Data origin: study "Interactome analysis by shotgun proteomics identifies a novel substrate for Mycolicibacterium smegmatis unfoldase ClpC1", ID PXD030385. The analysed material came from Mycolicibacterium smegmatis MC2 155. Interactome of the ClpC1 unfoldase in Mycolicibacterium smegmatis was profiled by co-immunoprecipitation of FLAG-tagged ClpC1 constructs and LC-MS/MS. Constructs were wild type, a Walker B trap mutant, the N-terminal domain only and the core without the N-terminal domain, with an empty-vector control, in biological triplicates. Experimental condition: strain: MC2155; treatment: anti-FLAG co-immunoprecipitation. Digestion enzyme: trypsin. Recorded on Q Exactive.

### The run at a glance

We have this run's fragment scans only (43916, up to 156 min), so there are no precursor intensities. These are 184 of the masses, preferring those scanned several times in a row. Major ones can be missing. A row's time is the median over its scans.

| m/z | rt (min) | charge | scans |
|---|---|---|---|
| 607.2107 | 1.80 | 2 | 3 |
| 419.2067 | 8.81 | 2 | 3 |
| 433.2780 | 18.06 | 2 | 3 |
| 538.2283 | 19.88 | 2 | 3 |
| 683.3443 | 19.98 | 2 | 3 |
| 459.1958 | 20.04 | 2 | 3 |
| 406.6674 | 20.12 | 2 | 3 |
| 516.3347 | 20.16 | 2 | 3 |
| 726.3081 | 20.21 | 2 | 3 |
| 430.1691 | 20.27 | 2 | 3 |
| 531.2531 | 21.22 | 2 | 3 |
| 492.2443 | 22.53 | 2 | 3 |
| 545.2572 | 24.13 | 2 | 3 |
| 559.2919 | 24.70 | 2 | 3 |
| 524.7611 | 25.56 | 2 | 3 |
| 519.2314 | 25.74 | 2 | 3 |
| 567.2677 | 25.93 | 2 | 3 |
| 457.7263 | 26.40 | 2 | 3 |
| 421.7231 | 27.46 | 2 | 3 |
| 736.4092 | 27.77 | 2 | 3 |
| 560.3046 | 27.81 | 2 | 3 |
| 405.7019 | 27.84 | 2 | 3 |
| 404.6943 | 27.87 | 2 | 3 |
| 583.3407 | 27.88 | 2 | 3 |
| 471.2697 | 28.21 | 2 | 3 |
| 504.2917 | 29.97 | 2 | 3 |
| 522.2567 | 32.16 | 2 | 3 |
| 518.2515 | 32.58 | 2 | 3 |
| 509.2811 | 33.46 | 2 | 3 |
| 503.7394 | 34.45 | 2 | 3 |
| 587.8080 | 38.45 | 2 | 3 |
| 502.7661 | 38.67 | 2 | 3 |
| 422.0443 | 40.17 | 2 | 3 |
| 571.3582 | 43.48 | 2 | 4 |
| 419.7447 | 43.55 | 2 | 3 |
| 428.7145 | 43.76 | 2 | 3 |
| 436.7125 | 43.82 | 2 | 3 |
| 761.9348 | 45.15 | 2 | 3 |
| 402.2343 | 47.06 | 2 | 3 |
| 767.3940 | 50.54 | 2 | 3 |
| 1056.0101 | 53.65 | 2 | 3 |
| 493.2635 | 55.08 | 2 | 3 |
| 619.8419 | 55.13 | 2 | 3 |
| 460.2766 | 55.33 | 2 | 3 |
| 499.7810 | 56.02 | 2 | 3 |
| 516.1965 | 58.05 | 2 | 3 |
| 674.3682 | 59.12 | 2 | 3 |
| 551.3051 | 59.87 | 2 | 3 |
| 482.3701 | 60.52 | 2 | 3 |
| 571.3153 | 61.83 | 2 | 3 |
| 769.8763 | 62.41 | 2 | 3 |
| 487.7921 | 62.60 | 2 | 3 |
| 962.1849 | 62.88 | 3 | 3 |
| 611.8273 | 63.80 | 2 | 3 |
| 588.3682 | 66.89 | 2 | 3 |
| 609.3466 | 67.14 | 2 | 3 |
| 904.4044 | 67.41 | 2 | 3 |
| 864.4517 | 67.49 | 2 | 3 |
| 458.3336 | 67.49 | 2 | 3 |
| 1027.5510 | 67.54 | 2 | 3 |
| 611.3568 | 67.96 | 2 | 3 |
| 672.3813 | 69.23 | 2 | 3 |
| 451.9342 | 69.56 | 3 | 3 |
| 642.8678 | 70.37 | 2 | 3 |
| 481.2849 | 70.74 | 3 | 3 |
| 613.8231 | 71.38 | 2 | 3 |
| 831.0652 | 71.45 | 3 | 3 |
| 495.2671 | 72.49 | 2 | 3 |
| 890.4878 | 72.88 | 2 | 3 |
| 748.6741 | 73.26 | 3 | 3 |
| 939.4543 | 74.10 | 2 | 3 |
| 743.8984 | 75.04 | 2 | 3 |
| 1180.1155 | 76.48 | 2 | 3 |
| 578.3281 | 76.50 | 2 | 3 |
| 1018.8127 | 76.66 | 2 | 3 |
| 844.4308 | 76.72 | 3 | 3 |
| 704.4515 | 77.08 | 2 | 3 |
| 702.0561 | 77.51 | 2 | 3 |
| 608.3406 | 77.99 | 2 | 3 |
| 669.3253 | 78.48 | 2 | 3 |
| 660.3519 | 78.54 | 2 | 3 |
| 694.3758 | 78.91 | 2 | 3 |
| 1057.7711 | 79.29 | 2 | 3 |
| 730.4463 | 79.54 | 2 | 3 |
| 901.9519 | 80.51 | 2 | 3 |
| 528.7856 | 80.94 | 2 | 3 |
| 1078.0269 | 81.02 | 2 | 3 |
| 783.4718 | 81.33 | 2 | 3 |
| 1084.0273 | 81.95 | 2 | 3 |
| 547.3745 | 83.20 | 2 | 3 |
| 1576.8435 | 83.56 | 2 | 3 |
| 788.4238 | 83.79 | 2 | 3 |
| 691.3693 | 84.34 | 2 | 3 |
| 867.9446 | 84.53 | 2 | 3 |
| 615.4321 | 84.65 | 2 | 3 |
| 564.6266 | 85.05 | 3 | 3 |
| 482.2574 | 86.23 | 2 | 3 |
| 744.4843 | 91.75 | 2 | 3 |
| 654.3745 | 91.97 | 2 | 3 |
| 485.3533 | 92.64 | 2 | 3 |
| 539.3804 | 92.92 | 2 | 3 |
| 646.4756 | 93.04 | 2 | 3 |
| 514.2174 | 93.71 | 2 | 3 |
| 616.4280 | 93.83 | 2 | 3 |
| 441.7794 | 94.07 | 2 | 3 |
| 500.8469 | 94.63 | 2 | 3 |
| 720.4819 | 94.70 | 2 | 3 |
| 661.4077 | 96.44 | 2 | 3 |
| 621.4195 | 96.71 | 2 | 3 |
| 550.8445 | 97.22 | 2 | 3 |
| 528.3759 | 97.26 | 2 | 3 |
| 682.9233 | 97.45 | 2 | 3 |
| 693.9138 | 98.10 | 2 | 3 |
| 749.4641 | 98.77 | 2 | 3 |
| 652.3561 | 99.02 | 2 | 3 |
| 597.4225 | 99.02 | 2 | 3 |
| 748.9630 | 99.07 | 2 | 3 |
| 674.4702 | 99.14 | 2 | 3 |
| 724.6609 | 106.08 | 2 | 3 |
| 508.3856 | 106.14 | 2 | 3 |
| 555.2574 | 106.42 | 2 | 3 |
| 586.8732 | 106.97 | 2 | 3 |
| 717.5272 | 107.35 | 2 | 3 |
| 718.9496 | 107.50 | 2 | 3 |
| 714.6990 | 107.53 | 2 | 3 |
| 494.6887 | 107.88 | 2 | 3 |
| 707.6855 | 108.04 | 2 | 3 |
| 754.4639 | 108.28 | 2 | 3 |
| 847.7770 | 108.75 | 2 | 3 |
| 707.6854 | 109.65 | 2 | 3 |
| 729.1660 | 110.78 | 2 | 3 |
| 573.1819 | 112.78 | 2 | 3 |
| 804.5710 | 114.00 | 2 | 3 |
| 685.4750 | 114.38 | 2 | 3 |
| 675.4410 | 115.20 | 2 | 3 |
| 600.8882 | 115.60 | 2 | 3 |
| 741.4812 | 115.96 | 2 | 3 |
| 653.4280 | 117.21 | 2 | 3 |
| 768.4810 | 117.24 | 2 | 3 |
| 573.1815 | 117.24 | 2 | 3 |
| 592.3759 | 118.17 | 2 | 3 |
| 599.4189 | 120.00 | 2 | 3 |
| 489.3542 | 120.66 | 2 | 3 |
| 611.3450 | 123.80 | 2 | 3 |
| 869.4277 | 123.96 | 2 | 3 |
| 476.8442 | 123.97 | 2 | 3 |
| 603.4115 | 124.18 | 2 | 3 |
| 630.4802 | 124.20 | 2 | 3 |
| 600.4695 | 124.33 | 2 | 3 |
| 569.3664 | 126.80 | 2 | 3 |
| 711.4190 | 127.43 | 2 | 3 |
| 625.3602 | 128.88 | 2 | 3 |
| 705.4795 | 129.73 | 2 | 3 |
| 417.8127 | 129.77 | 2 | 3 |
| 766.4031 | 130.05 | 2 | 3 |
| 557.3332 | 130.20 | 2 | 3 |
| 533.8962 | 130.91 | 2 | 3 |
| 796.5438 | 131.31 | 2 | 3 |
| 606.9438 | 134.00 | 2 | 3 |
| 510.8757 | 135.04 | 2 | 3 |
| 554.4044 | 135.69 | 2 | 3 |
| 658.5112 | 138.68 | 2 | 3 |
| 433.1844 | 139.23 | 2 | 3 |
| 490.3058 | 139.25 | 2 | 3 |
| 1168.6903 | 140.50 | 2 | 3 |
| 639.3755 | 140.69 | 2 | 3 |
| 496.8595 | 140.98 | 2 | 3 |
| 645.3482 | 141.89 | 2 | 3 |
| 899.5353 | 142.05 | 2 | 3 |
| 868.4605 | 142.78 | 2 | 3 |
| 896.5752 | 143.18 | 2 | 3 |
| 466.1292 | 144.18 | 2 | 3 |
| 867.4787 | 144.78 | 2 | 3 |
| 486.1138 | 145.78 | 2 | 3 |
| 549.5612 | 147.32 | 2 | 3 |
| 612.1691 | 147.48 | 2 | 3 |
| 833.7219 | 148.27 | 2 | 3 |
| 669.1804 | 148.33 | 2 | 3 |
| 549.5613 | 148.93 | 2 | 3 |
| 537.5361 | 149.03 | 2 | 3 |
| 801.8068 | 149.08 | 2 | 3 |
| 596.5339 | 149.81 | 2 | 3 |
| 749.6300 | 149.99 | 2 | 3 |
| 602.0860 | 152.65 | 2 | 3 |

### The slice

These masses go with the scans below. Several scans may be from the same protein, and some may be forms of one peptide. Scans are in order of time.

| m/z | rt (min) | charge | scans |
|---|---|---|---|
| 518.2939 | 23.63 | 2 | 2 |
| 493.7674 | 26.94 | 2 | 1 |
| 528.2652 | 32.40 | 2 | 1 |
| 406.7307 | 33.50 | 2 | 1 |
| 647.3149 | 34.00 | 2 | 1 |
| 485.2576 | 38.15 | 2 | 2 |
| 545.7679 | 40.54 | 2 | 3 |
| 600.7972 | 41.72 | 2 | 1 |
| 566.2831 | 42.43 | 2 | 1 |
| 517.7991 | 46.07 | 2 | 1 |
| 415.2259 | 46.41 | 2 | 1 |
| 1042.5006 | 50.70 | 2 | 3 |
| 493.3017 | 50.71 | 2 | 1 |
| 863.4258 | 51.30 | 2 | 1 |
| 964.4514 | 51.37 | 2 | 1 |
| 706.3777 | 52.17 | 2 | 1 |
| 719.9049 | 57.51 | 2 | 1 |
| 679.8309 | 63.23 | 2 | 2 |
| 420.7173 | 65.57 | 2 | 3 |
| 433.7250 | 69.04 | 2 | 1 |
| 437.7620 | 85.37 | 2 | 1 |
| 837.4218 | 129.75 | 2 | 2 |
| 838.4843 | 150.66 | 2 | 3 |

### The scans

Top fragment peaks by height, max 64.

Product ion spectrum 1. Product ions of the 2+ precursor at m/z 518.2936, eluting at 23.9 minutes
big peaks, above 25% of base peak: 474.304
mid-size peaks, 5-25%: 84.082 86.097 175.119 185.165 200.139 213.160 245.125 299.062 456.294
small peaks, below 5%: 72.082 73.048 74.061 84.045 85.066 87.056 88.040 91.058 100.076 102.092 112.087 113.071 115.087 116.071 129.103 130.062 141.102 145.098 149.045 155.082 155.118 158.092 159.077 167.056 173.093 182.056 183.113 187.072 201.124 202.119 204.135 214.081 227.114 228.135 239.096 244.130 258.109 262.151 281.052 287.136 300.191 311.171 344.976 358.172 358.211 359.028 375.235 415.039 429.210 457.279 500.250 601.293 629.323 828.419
Top candidate: no confident match

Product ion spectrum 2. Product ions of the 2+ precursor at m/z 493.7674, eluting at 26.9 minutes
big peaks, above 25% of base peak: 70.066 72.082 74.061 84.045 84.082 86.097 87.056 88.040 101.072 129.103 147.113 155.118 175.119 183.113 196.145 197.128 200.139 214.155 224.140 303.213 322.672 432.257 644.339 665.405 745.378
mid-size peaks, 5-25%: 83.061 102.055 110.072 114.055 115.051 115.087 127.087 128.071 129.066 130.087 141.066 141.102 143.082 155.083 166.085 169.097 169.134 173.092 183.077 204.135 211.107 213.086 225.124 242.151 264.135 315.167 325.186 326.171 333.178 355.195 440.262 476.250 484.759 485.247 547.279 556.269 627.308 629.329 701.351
Top candidate: QLTPDEKR
Estimated probability: 99%
Protein: Cytochrome bc1 complex cytochrome c subunit (qcrC, I7FPH1)
Fragment annotation:
| m/z | ion |
|---|---|
| 70.066 | immonium P |
| 74.061 | immonium T |
| 84.045 | immonium E-H2O |
| 84.082 | immonium K-NH3 |
| 86.097 | immonium L/I |
| 88.040 | immonium D |
| 101.072 | a1 |
| 102.055 | immonium E |
| 175.119 | y1 |
| 214.155 | a2 |
| 224.140 | b2-H2O |
| 225.124 | b2-NH3 |
| 242.151 | b2 |
| 303.213 | y2 |
| 322.672 | y5++ |
| 325.186 | b3-H2O |
| 326.171 | b3-NH3 |
| 432.257 | y3 |
| 484.759 | parent-H2O++ |
| 485.247 | parent-NH3++ |
| 547.279 | y4 |
| 627.308 | y5-NH3 |
| 644.339 | y5 |
| 745.378 | y6 |

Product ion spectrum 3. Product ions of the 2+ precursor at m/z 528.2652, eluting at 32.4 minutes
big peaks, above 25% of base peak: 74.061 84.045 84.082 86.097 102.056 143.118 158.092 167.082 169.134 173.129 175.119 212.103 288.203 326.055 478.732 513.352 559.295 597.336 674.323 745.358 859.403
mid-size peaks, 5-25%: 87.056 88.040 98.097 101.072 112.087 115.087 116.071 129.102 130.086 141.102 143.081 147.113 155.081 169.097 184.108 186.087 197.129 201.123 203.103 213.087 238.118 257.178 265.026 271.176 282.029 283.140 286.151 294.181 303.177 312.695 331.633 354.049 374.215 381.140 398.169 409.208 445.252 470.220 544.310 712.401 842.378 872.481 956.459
Top candidate: VPNADNAAQR
Estimated probability: 99%
Protein: Penicillin-binding protein (MSMEI_6152, I7GAJ8)
Fragment annotation:
| m/z | ion |
|---|---|
| 84.045 | immonium Q-NH3 |
| 87.056 | immonium N |
| 88.040 | immonium D |
| 101.072 | immonium Q |
| 112.087 | immonium R-NH3 |
| 158.092 | y1-NH3 |
| 169.134 | a2 |
| 175.119 | y1 |
| 197.129 | b2 |
| 283.140 | PNA internal |
| 286.151 | y2-NH3 |
| 303.177 | y2 |
| 374.215 | y3 |
| 398.169 | PNAD internal |
| 445.252 | y4 |
| 470.220 | y9-NH3++ |
| 478.732 | y9++ |
| 559.295 | y5 |
| 674.323 | y6 |
| 745.358 | y7 |
| 842.378 | y8-NH3 |
| 859.403 | y8 |
| 956.459 | y9 |

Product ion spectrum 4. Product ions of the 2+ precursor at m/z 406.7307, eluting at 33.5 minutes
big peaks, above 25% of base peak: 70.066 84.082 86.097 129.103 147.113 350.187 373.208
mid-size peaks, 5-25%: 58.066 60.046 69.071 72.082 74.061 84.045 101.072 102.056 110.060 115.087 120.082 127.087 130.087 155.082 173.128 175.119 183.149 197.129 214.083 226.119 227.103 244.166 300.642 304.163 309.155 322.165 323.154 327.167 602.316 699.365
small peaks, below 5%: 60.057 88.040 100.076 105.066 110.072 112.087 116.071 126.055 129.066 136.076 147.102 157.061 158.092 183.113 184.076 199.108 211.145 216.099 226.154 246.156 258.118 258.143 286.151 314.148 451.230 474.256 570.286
Top candidate: IPGATPEK
Estimated probability: 98%
Protein: Acyltransferase plsB1 (MSMEI_4586, I7FQL6)
Fragment annotation:
| m/z | ion |
|---|---|
| 70.066 | immonium P |
| 74.061 | immonium T |
| 84.045 | immonium E-H2O |
| 84.082 | immonium K-NH3 |
| 86.097 | immonium L/I |
| 101.072 | GA-CO internal |
| 102.056 | immonium E |
| 127.087 | PG-CO internal |
| 129.066 | GA internal |
| 129.103 | y1-H2O |
| 130.087 | y1-NH3 |
| 147.113 | y1 |
| 155.082 | PG internal |
| 183.149 | a2 |
| 199.108 | TP internal |
| 211.145 | b2 |
| 226.119 | PGA internal |
| 227.103 | PE internal |
| 258.143 | y2-H2O |
| 327.167 | PGAT internal |
| 350.187 | y7++ |
| 373.208 | y3 |
| 474.256 | y4 |
| 602.316 | y6 |
| 699.365 | y7 |

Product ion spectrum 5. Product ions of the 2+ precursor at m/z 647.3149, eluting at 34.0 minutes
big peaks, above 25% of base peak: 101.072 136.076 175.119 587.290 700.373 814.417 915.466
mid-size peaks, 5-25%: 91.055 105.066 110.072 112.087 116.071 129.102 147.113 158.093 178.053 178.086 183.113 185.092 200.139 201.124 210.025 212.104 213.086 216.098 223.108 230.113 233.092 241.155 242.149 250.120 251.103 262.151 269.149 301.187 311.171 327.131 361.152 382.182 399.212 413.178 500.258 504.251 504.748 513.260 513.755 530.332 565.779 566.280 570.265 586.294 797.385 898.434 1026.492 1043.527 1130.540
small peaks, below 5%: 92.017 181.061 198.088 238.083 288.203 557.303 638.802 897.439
Top candidate: YSQTNLSTHSR
Estimated probability: 99%
Protein: Acetolactate synthase (ilvB, I7FZV4)
Fragment annotation:
| m/z | ion |
|---|---|
| 101.072 | immonium Q |
| 110.072 | immonium H |
| 112.087 | immonium R-NH3 |
| 136.076 | immonium Y |
| 158.093 | y1-NH3 |
| 175.119 | y1 |
| 183.113 | LS-H2O internal |
| 198.088 | SQ-H2O internal |
| 201.124 | LS internal |
| 212.104 | QT-H2O internal |
| 216.098 | SQ internal |
| 223.108 | a2 |
| 230.113 | QT internal |
| 233.092 | b2-H2O |
| 251.103 | b2 |
| 262.151 | y2 |
| 361.152 | b3-H2O |
| 382.182 | y3-NH3 |
| 399.212 | y3 |
| 413.178 | STHS internal |
| 500.258 | y4 |
| 513.260 | y9-H2O++ |
| 513.755 | y9-NH3++ |
| 565.779 | y10++ |
| 566.280 | y10++ iso1 |
| 570.265 | y5-NH3 |
| 587.290 | y5 |
| 638.802 | parent-NH3++ |
| 700.373 | y6 |
| 797.385 | y7-NH3 |
| 814.417 | y7 |
| 898.434 | y8-NH3 |
| 915.466 | y8 |
| 1026.492 | y9-NH3 |
| 1043.527 | y9 |

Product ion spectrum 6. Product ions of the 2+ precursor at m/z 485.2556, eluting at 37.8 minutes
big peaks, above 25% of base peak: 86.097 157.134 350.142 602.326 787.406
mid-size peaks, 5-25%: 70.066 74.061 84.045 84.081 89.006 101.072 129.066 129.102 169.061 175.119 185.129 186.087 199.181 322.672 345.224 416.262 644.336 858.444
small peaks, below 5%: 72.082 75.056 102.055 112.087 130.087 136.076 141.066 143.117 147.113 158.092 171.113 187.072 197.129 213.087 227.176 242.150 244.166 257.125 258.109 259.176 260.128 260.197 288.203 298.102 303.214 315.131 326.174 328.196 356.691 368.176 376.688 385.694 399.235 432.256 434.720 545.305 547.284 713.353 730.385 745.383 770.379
Relative to scan 2, this peptide measures about 17.02 Da lighter. Shared peaks include scan 2's y1, y2, y3, y4, y5, y5++ and y6.
Top candidate: (pyro)-QLTPDEKR
Estimated probability: 99%
Protein: Cytochrome bc1 complex cytochrome c subunit (qcrC, I7FPH1)
Fragment annotation:
| m/z | ion |
|---|---|
| 70.066 | immonium P |
| 74.061 | immonium T |
| 84.045 | a1 |
| 84.081 | immonium K-NH3 |
| 86.097 | immonium L/I |
| 101.072 | immonium Q |
| 102.055 | immonium E |
| 112.087 | immonium R-NH3 |
| 158.092 | y1-NH3 |
| 175.119 | y1 |
| 197.129 | a2 |
| 303.214 | y2 |
| 322.672 | y5++ |
| 326.174 | b3 |
| 432.256 | y3 |
| 547.284 | y4 |
| 644.336 | y5 |
| 745.383 | y6 |

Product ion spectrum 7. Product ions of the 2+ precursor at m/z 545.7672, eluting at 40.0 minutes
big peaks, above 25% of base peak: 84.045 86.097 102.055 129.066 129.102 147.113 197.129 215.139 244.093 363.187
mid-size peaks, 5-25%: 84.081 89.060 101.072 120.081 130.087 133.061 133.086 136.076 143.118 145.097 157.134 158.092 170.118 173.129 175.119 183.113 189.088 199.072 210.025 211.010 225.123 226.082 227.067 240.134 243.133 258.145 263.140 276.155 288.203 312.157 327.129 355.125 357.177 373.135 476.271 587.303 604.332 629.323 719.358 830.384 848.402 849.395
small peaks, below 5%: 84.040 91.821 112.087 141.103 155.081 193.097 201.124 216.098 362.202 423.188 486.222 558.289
Top candidate: EIEDQLSEK
Estimated probability: 99%
Protein: ATP-dependent Clp protease ATP-binding subunit ClpC1 (clpC1, A0R574)
Fragment annotation:
| m/z | ion |
|---|---|
| 84.045 | immonium E-H2O |
| 84.081 | immonium K-NH3 |
| 86.097 | immonium L/I |
| 101.072 | immonium Q |
| 102.055 | a1 |
| 129.102 | y1-H2O |
| 130.087 | y1-NH3 |
| 147.113 | y1 |
| 173.129 | LS-CO internal |
| 183.113 | LS-H2O internal |
| 201.124 | LS internal |
| 215.139 | a2 |
| 216.098 | DQ-CO internal |
| 225.123 | b2-H2O |
| 243.133 | b2 |
| 244.093 | DQ internal |
| 258.145 | y2-H2O |
| 276.155 | y2 |
| 355.125 | EDQ-H2O internal |
| 357.177 | DQL internal |
| 363.187 | y3 |
| 373.135 | EDQ internal |
| 476.271 | y4 |
| 486.222 | IEDQ internal |
| 587.303 | y5-NH3 |
| 604.332 | y5 |
| 719.358 | y6 |
| 830.384 | y7-H2O |
| 848.402 | y7 |

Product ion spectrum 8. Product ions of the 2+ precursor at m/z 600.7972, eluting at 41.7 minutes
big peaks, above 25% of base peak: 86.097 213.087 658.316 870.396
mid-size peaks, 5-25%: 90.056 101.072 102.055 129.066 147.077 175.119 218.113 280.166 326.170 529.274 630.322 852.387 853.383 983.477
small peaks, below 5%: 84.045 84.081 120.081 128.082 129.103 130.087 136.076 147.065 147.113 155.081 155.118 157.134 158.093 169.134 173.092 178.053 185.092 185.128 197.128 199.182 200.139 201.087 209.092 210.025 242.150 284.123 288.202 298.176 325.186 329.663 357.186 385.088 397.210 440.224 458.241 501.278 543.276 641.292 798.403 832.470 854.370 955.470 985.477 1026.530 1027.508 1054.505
Top candidate: RAETAEPDLAGA
Estimated probability: 99%
Protein: ATP-dependent Clp protease ATP-binding subunit ClpC1 (clpC1, A0R574)
Fragment annotation:
| m/z | ion |
|---|---|
| 84.045 | immonium E-H2O |
| 86.097 | immonium L/I |
| 90.056 | y1 |
| 102.055 | immonium E |
| 129.066 | y2-H2O |
| 147.077 | y2 |
| 155.081 | TA-H2O internal |
| 157.134 | LA-CO internal |
| 173.092 | TA internal |
| 185.092 | PD-CO internal |
| 185.128 | LA internal |
| 201.087 | AE internal |
| 213.087 | PD internal |
| 218.113 | y3 |
| 242.150 | LAG internal |
| 326.170 | PDL internal |
| 329.663 | b6++ |
| 357.186 | b3 |
| 397.210 | PDLA internal |
| 440.224 | b4-H2O |
| 458.241 | b4 |
| 501.278 | a5 |
| 529.274 | b5 |
| 543.276 | y6 |
| 630.322 | a6 |
| 641.292 | b6-NH3 |
| 658.316 | b6 |
| 852.387 | b8-H2O |
| 853.383 | b8-NH3 |
| 870.396 | b8 |
| 983.477 | b9 |
| 1054.505 | b10 |

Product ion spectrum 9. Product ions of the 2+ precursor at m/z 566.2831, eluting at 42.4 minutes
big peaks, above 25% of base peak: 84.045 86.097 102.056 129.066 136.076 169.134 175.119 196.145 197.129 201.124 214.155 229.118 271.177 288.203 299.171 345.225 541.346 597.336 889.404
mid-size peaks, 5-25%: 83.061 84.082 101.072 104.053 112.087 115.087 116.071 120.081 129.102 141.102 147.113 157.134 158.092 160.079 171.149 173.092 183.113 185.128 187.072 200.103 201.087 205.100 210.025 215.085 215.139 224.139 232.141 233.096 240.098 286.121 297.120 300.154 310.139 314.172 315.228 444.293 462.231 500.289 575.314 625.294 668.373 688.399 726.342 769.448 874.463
Top candidate: EQGELLTADR
Estimated probability: 90%
Protein: Penicillin-binding protein (MSMEI_6152, I7GAJ8)
Fragment annotation:
| m/z | ion |
|---|---|
| 84.045 | immonium E-H2O |
| 86.097 | immonium L/I |
| 101.072 | immonium Q |
| 102.056 | a1 |
| 112.087 | immonium R-NH3 |
| 158.092 | y1-NH3 |
| 175.119 | y1 |
| 240.098 | b2-H2O |
| 297.120 | b3-H2O |
| 462.231 | y4 |
| 575.314 | y5 |
| 688.399 | y6 |
| 874.463 | y8 |

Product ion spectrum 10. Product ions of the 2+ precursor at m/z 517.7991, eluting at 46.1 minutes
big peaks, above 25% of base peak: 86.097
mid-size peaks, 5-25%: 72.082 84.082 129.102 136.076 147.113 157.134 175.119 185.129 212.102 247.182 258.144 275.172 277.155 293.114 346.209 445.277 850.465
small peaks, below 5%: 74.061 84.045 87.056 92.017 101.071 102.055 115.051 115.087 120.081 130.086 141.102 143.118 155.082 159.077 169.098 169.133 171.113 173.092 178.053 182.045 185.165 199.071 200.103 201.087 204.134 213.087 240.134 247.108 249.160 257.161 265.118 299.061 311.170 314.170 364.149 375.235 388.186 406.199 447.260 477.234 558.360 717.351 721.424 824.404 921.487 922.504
Top candidate: IAEYLVAQK
Estimated probability: 99%
Protein: Electron transfer flavoprotein subunit beta (etfB, I7G6A9)
Fragment annotation:
| m/z | ion |
|---|---|
| 72.082 | immonium V |
| 84.045 | immonium E-H2O |
| 84.082 | immonium K-NH3 |
| 86.097 | immonium L/I |
| 101.071 | immonium Q |
| 102.055 | immonium E |
| 129.102 | y1-H2O |
| 130.086 | y1-NH3 |
| 136.076 | immonium Y |
| 143.118 | VA-CO internal |
| 147.113 | y1 |
| 157.134 | a2 |
| 171.113 | VA internal |
| 173.092 | AE-CO internal |
| 185.129 | b2 |
| 200.103 | AQ internal |
| 201.087 | AE internal |
| 249.160 | YL-CO internal |
| 257.161 | y2-H2O |
| 258.144 | y2-NH3 |
| 265.118 | EY-CO internal |
| 275.172 | y2 |
| 277.155 | YL internal |
| 293.114 | EY internal |
| 314.170 | b3 |
| 346.209 | y3 |
| 364.149 | AEY internal |
| 388.186 | EYL-H2O internal |
| 406.199 | EYL internal |
| 445.277 | y4 |
| 447.260 | YLVA internal |
| 477.234 | b4 |
| 558.360 | y5 |
| 721.424 | y6 |
| 850.465 | y7 |

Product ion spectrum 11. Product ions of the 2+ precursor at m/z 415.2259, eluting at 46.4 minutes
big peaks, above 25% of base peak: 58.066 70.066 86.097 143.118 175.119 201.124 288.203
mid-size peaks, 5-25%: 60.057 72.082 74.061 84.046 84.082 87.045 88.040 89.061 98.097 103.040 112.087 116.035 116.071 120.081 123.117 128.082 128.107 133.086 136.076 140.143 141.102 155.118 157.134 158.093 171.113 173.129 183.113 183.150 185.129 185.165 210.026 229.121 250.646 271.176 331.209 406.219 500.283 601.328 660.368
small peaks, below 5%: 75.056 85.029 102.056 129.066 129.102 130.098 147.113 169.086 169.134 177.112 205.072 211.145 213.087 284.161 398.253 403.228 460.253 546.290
Top candidate: DLTPDLR
Estimated probability: 99%
Protein: Penicillin-binding protein (MSMEI_6152, I7GAJ8)
Fragment annotation:
| m/z | ion |
|---|---|
| 70.066 | immonium P |
| 74.061 | immonium T |
| 86.097 | immonium L/I |
| 88.040 | a1 |
| 112.087 | immonium R-NH3 |
| 158.093 | y1-NH3 |
| 175.119 | y1 |
| 201.124 | a2 |
| 213.087 | PD internal |
| 229.121 | b2 |
| 250.646 | y4++ |
| 271.176 | y2-NH3 |
| 288.203 | y2 |
| 403.228 | y3 |
| 406.219 | parent-H2O++ |
| 500.283 | y4 |
| 601.328 | y5 |

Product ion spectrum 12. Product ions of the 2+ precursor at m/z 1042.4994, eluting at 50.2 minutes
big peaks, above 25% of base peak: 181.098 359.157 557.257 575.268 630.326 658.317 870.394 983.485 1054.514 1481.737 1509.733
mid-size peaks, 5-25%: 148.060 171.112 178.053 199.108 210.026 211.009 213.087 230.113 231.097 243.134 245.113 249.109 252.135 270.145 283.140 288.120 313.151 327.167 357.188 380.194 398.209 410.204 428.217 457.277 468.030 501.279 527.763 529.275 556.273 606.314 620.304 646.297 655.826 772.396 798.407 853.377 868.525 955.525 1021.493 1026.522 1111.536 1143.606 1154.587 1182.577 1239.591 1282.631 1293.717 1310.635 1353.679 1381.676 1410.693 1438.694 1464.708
Relative to scan 8, the neutral mass is about 883.40 Da heavier. Recurring here: that scan's b3, b5, b6, b8, b9 and b10.
Top candidate: RAETAEPDLAGAGAAGAPTAGTE
Estimated probability: 99%
Protein: ATP-dependent Clp protease ATP-binding subunit ClpC1 (clpC1, A0R574)
Fragment annotation:
| m/z | ion |
|---|---|
| 148.060 | y1 |
| 171.112 | PT-CO internal |
| 181.098 | PT-H2O internal |
| 199.108 | PT internal |
| 213.087 | PD internal |
| 230.113 | TAG internal |
| 231.097 | y2-H2O |
| 249.109 | y2 |
| 252.135 | APT-H2O internal |
| 270.145 | APT internal |
| 288.120 | y3-H2O |
| 327.167 | GAPT internal |
| 357.188 | b3 |
| 359.157 | y4-H2O |
| 428.217 | PTAGT internal |
| 501.279 | a5 |
| 529.275 | b5 |
| 556.273 | b11++ |
| 557.257 | y6-H2O |
| 575.268 | y6 |
| 620.304 | b13++ |
| 630.326 | a6 |
| 646.297 | y7 |
| 655.826 | b14++ |
| 658.317 | b6 |
| 853.377 | b8-NH3 |
| 870.394 | b8 |
| 983.485 | b9 |
| 1026.522 | a10 |
| 1054.514 | b10 |
| 1111.536 | b11 |
| 1154.587 | a12 |
| 1182.577 | b12 |
| 1239.591 | b13 |
| 1310.635 | b14 |
| 1353.679 | a15 |
| 1381.676 | b15 |
| 1410.693 | a16 |
| 1438.694 | b16 |
| 1481.737 | a17 |
| 1509.733 | b17 |

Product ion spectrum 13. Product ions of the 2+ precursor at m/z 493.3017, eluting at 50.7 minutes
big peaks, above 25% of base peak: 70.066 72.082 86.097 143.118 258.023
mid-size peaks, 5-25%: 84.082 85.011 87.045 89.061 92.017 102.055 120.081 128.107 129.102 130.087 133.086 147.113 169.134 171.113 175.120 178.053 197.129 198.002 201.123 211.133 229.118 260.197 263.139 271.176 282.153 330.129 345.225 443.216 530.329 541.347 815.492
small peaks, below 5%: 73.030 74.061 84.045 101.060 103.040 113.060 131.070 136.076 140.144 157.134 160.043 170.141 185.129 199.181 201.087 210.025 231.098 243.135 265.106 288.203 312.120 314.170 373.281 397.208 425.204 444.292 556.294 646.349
Top candidate: AVEEALLIK
Estimated probability: 98%
Protein: Electron transfer flavoprotein subunit beta (etfB, I7G6A9)
Fragment annotation:
| m/z | ion |
|---|---|
| 72.082 | immonium V |
| 84.045 | immonium E-H2O |
| 84.082 | immonium K-NH3 |
| 86.097 | immonium L/I |
| 102.055 | immonium E |
| 129.102 | y1-H2O |
| 130.087 | y1-NH3 |
| 143.118 | a2 |
| 147.113 | y1 |
| 171.113 | b2 |
| 260.197 | y2 |
| 312.120 | EEA-H2O internal |
| 314.170 | EAL internal |
| 330.129 | EEA internal |
| 373.281 | y3 |
| 443.216 | EEAL internal |
| 815.492 | y7 |

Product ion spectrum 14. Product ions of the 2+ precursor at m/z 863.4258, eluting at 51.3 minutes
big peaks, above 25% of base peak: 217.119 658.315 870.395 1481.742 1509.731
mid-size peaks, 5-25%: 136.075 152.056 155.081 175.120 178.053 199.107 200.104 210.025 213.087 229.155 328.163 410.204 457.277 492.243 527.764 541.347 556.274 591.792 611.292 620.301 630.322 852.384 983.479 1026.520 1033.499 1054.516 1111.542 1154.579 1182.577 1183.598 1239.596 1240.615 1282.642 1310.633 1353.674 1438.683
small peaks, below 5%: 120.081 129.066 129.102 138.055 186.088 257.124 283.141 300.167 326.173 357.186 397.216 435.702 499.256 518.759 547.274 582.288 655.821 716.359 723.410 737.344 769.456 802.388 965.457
Relative to scan 12, the neutral mass is about 358.15 Da lighter. Recurring here: that scan's b11++, b12, b13, b13++, b14, b14++, b16 and b17. Moved by the same mass: that scan's y6 to 217.119 (y2 here).
Top candidate: RAETAEPDLAGAGAAGAPT
Estimated probability: 99%
Protein: ATP-dependent Clp protease ATP-binding subunit ClpC1 (clpC1, A0R574)
Fragment annotation:
| m/z | ion |
|---|---|
| 129.066 | AG internal |
| 186.088 | GAG internal |
| 199.107 | y2-H2O |
| 200.104 | AGA internal |
| 213.087 | PD internal |
| 217.119 | y2 |
| 257.124 | AGAG internal |
| 326.173 | PDL internal |
| 357.186 | b3 |
| 492.243 | b9++ |
| 518.759 | b10-H2O++ |
| 527.764 | b10++ |
| 556.274 | b11++ |
| 591.792 | b12++ |
| 611.292 | b13-H2O++ |
| 620.301 | b13++ |
| 630.322 | a6 |
| 655.821 | b14++ |
| 658.315 | b6 |
| 852.384 | b8-H2O |
| 870.395 | b8 |
| 983.479 | b9 |
| 1026.520 | a10 |
| 1054.516 | b10 |
| 1111.542 | b11 |
| 1154.579 | a12 |
| 1182.577 | b12 |
| 1239.596 | b13 |
| 1282.642 | a14 |
| 1310.633 | b14 |
| 1438.683 | b16 |
| 1481.742 | a17 |
| 1509.731 | b17 |

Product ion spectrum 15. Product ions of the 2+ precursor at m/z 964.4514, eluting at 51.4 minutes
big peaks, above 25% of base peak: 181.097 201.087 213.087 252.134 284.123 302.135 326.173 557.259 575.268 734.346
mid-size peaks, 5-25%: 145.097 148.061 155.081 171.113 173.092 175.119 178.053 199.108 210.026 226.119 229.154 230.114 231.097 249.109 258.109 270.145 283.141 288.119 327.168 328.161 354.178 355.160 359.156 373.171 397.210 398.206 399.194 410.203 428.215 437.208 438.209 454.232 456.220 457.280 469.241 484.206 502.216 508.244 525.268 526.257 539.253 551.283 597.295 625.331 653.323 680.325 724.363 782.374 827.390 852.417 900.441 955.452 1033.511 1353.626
Relative to scan 12, the neutral mass is about 156.10 Da lighter. The peaks in common include that scan's y1, y2 and y6. Moved by the same mass: scan 12's b3 to 201.087 (b2 here), b5 to 373.171 (b4 here), b6 to 502.216 (b5 here), b17 to 1353.626 (b16 here).
Top candidate: AETAEPDLAGAGAAGAPTAGTE
Estimated probability: 90%
Protein: ATP-dependent Clp protease ATP-binding subunit ClpC1 (clpC1, A0R574)
Fragment annotation:
| m/z | ion |
|---|---|
| 148.061 | y1 |
| 171.113 | PT-CO internal |
| 173.092 | a2 |
| 181.097 | PT-H2O internal |
| 199.108 | PT internal |
| 201.087 | b2 |
| 213.087 | PD internal |
| 226.119 | GAP internal |
| 230.114 | TAG internal |
| 231.097 | y2-H2O |
| 249.109 | y2 |
| 252.134 | APT-H2O internal |
| 270.145 | APT internal |
| 284.123 | b3-H2O |
| 288.119 | y3-H2O |
| 302.135 | b3 |
| 326.173 | PDL internal |
| 327.168 | GAPT internal |
| 355.160 | b4-H2O |
| 359.156 | y4-H2O |
| 373.171 | b4 |
| 397.210 | PDLA internal |
| 428.215 | PTAGT internal |
| 454.232 | PDLAG internal |
| 484.206 | b5-H2O |
| 502.216 | b5 |
| 525.268 | PDLAGA internal |
| 557.259 | y6-H2O |
| 575.268 | y6 |
| 1353.626 | b16 |

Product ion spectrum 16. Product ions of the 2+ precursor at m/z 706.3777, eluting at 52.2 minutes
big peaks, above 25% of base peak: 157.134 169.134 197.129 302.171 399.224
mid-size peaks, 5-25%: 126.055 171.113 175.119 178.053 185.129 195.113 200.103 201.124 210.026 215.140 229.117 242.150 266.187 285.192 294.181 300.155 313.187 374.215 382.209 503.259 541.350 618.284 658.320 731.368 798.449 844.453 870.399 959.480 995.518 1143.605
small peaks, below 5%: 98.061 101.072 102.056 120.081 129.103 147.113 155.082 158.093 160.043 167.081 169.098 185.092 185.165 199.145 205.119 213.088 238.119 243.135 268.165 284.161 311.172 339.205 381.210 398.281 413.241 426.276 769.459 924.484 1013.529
Top candidate: LGAALSTGSPSAPPVS
Estimated probability: 90%
Protein: Conserved membrane protein (MSMEI_3152, I7G8U4)
Fragment annotation:
| m/z | ion |
|---|---|
| 171.113 | b2 |
| 200.103 | GAA internal |
| 205.119 | y2 |
| 242.150 | b3 |
| 284.161 | y3-H2O |
| 285.192 | a4 |
| 294.181 | PPV internal |
| 302.171 | y3 |
| 313.187 | b4 |
| 381.210 | y4-H2O |
| 399.224 | y4 |
| 426.276 | b5 |
| 924.484 | b11-H2O |
| 995.518 | b12-H2O |
| 1013.529 | b12 |

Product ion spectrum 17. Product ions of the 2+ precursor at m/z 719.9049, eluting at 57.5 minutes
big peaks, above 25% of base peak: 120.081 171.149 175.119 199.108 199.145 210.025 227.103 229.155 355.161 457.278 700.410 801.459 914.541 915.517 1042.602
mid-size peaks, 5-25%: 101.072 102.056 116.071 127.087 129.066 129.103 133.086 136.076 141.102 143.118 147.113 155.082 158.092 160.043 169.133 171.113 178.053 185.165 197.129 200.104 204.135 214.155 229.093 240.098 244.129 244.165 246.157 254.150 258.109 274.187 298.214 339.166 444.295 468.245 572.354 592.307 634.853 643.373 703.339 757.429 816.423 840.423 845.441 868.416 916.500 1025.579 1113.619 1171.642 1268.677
Top candidate: VAPEQLTGAQAVVR
Estimated probability: 99%
Protein: Acetolactate synthase (ilvB, I7FZV4)
Fragment annotation:
| m/z | ion |
|---|---|
| 101.072 | immonium Q |
| 102.056 | immonium E |
| 143.118 | a2 |
| 158.092 | y1-NH3 |
| 171.113 | b2 |
| 175.119 | y1 |
| 274.187 | y2 |
| 355.161 | PEQ internal |
| 444.295 | y4 |
| 468.245 | PEQL internal |
| 572.354 | y5 |
| 634.853 | y12++ |
| 700.410 | y7 |
| 801.459 | y8 |
| 914.541 | y9 |
| 1025.579 | y10-NH3 |
| 1042.602 | y10 |
| 1171.642 | y11 |

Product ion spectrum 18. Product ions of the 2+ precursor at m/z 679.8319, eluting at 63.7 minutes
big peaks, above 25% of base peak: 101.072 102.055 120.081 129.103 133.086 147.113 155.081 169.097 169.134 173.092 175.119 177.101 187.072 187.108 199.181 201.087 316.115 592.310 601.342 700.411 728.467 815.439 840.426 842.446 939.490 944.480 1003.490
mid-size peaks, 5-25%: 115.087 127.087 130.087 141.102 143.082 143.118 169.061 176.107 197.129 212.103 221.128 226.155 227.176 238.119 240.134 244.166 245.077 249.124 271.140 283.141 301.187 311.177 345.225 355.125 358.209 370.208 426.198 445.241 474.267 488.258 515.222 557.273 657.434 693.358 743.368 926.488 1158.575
Top candidate: AEDVEDVINQAR
Estimated probability: 99%
Protein: Acetolactate synthase (ilvB, I7FZV4)
Fragment annotation:
| m/z | ion |
|---|---|
| 101.072 | immonium Q |
| 102.055 | immonium E |
| 173.092 | a2 |
| 175.119 | y1 |
| 201.087 | b2 |
| 316.115 | b3 |
| 488.258 | y4 |
| 601.342 | y5 |
| 700.411 | y6 |
| 815.439 | y7 |
| 944.480 | y8 |
| 1158.575 | y10 |

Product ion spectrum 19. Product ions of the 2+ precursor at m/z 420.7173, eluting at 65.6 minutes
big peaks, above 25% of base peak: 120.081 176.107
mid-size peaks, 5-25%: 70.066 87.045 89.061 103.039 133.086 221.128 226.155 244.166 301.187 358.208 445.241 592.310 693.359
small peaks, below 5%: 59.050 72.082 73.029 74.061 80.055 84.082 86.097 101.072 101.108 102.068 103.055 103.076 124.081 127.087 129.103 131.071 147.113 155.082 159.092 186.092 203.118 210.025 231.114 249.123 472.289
Top candidate: FTFSGGPK
Estimated probability: 99%
Protein: ATP-dependent Clp protease ATP-binding subunit ClpC1 (clpC1, A0R574)
Fragment annotation:
| m/z | ion |
|---|---|
| 70.066 | immonium P |
| 74.061 | immonium T |
| 84.082 | immonium K-NH3 |
| 101.108 | immonium K |
| 120.081 | immonium F |
| 127.087 | GP-CO internal |
| 129.103 | y1-H2O |
| 147.113 | y1 |
| 155.082 | GP internal |
| 221.128 | a2 |
| 226.155 | y2-H2O |
| 231.114 | b2-H2O |
| 244.166 | y2 |
| 249.123 | b2 |
| 301.187 | y3 |
| 358.208 | y4 |
| 445.241 | y5 |
| 592.310 | y6 |
| 693.359 | y7 |

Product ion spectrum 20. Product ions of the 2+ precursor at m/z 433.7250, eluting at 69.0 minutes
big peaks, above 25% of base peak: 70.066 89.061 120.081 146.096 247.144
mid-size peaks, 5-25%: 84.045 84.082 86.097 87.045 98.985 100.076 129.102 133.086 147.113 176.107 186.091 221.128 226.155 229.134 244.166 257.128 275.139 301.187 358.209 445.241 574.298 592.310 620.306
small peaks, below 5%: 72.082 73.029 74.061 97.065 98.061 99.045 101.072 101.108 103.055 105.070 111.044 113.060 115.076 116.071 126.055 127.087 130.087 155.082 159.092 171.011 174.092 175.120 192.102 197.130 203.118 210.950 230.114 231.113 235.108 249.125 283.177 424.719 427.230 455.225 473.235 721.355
Compared with scan 19, the neutral mass is about 26.02 Da heavier. Recurring here: that scan's y1, y2, y3, y4, y5 and y6. Shifted by that mass: scan 19's b2 to 275.139.
Top candidate: (+26)-FTFSGGPK
Estimated probability: 90%
Protein: ATP-dependent Clp protease ATP-binding subunit ClpC1 (clpC1, A0R574)
Fragment annotation:
| m/z | ion |
|---|---|
| 70.066 | immonium P |
| 74.061 | immonium T |
| 84.082 | immonium K-NH3 |
| 101.108 | immonium K |
| 120.081 | immonium F |
| 127.087 | GP-CO internal |
| 129.102 | y1-H2O |
| 130.087 | y1-NH3 |
| 146.096 | a1 |
| 147.113 | y1 |
| 155.082 | GP internal |
| 174.092 | b1 |
| 221.128 | TF-CO internal |
| 226.155 | y2-H2O |
| 231.113 | TF-H2O internal |
| 235.108 | FS internal |
| 244.166 | y2 |
| 247.144 | a2 |
| 249.125 | TF internal |
| 257.128 | b2-H2O |
| 275.139 | b2 |
| 283.177 | y3-H2O |
| 301.187 | y3 |
| 358.209 | y4 |
| 424.719 | parent-H2O++ |
| 427.230 | y5-H2O |
| 445.241 | y5 |
| 574.298 | y6-H2O |
| 592.310 | y6 |

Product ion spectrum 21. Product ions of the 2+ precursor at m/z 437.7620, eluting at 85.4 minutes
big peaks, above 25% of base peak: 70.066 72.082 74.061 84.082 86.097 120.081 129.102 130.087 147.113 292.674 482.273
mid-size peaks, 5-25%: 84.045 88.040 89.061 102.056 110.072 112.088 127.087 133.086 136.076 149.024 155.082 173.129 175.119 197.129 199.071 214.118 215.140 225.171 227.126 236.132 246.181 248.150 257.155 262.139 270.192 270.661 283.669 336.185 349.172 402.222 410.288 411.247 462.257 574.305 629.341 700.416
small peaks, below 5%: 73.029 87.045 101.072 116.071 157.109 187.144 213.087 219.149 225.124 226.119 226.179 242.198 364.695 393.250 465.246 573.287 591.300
Top candidate: RIPDFVK
Estimated probability: 90%
Protein: Acetolactate synthase (ilvB, I7FZV4)
Fragment annotation:
| m/z | ion |
|---|---|
| 70.066 | immonium P |
| 72.082 | immonium V |
| 84.082 | immonium K-NH3 |
| 86.097 | immonium L/I |
| 88.040 | immonium D |
| 112.088 | immonium R-NH3 |
| 120.081 | immonium F |
| 129.102 | y1-H2O |
| 130.087 | y1-NH3 |
| 147.113 | y1 |
| 213.087 | PD internal |
| 242.198 | a2 |
| 246.181 | y2 |
| 270.192 | b2 |
| 393.250 | y3 |
| 465.246 | b4-NH3 |
| 482.273 | b4 |
| 629.341 | b5 |

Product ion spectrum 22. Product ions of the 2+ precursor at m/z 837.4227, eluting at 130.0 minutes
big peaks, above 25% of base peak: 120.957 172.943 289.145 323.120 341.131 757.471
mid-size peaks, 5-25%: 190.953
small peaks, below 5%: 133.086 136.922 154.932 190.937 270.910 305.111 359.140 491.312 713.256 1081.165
Top candidate: unidentified

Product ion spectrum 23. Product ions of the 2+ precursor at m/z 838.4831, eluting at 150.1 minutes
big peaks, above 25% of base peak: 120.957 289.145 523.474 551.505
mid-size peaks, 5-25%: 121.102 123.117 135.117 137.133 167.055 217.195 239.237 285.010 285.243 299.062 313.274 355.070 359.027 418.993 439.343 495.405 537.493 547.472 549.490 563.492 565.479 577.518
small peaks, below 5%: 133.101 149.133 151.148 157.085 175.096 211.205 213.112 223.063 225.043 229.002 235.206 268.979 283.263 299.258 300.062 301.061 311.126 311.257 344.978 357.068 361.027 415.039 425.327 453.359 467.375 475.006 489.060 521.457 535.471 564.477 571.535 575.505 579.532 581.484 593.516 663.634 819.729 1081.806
Top candidate: no reliable match

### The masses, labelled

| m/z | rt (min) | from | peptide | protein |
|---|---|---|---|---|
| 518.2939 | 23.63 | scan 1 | no label | - |
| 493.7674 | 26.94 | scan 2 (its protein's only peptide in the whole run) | QLTPDEKR | qcrC (rests on one peptide) |
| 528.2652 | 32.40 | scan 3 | VPNADNAAQR | Penicillin-binding protein (I7GAJ8) |
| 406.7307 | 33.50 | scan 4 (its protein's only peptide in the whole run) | IPGATPEK | Acyltransferase plsB1 (I7FQL6) (rests on one peptide) |
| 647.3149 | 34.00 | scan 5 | YSQTNLSTHSR | ilvB |
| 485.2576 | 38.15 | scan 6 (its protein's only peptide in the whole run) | (pyro)-QLTPDEKR | qcrC (rests on one peptide) |
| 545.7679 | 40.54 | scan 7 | EIEDQLSEK | clpC1 |
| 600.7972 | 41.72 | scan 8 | RAETAEPDLAGA | clpC1 |
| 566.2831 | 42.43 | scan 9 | EQGELLTADR | Penicillin-binding protein (I7GAJ8) |
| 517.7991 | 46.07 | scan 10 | IAEYLVAQK | etfB |
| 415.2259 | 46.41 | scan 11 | DLTPDLR | Penicillin-binding protein (I7GAJ8) |
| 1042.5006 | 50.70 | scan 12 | RAETAEPDLAGAGAAGAPTAGTE | clpC1 |
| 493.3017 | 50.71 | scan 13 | AVEEALLIK | etfB |
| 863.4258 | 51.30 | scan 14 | RAETAEPDLAGAGAAGAPT | clpC1 |
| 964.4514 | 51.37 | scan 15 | AETAEPDLAGAGAAGAPTAGTE | clpC1 |
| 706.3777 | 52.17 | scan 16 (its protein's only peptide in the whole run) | LGAALSTGSPSAPPVS | Conserved membrane protein (I7G8U4) (rests on one peptide) |
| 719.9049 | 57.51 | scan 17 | VAPEQLTGAQAVVR | ilvB |
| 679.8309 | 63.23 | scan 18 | AEDVEDVINQAR | ilvB |
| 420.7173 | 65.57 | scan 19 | FTFSGGPK | clpC1 |
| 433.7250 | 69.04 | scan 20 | (+26)-FTFSGGPK | clpC1 |
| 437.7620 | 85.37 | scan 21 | RIPDFVK | ilvB |
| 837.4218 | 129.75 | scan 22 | no label | - |
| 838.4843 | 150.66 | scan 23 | no label | - |

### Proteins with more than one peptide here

- Scans 3, 9 and 11: 3 peptides of Penicillin-binding protein (MSMEI_6152, I7GAJ8). These scans cover residues 129-135, 233-242 and 449-458 of its 592 residues.
- Scans 5, 17, 18 and 21: 4 peptides of Acetolactate synthase (ilvB, I7FZV4). These scans cover residues 32-45, 525-542 and 557-568 of its 618 residues.
- Scans 7, 8, 12, 14, 15, 19 and 20: 6 peptides of ATP-dependent Clp protease ATP-binding subunit ClpC1 (clpC1, A0R574). These scans cover residues 780-788 and 818-848 of its 848 residues.
- Scans 10 and 13: 2 peptides of Electron transfer flavoprotein subunit beta (etfB, I7G6A9). These scans cover residues 43-51 and 253-261 of its 263 residues.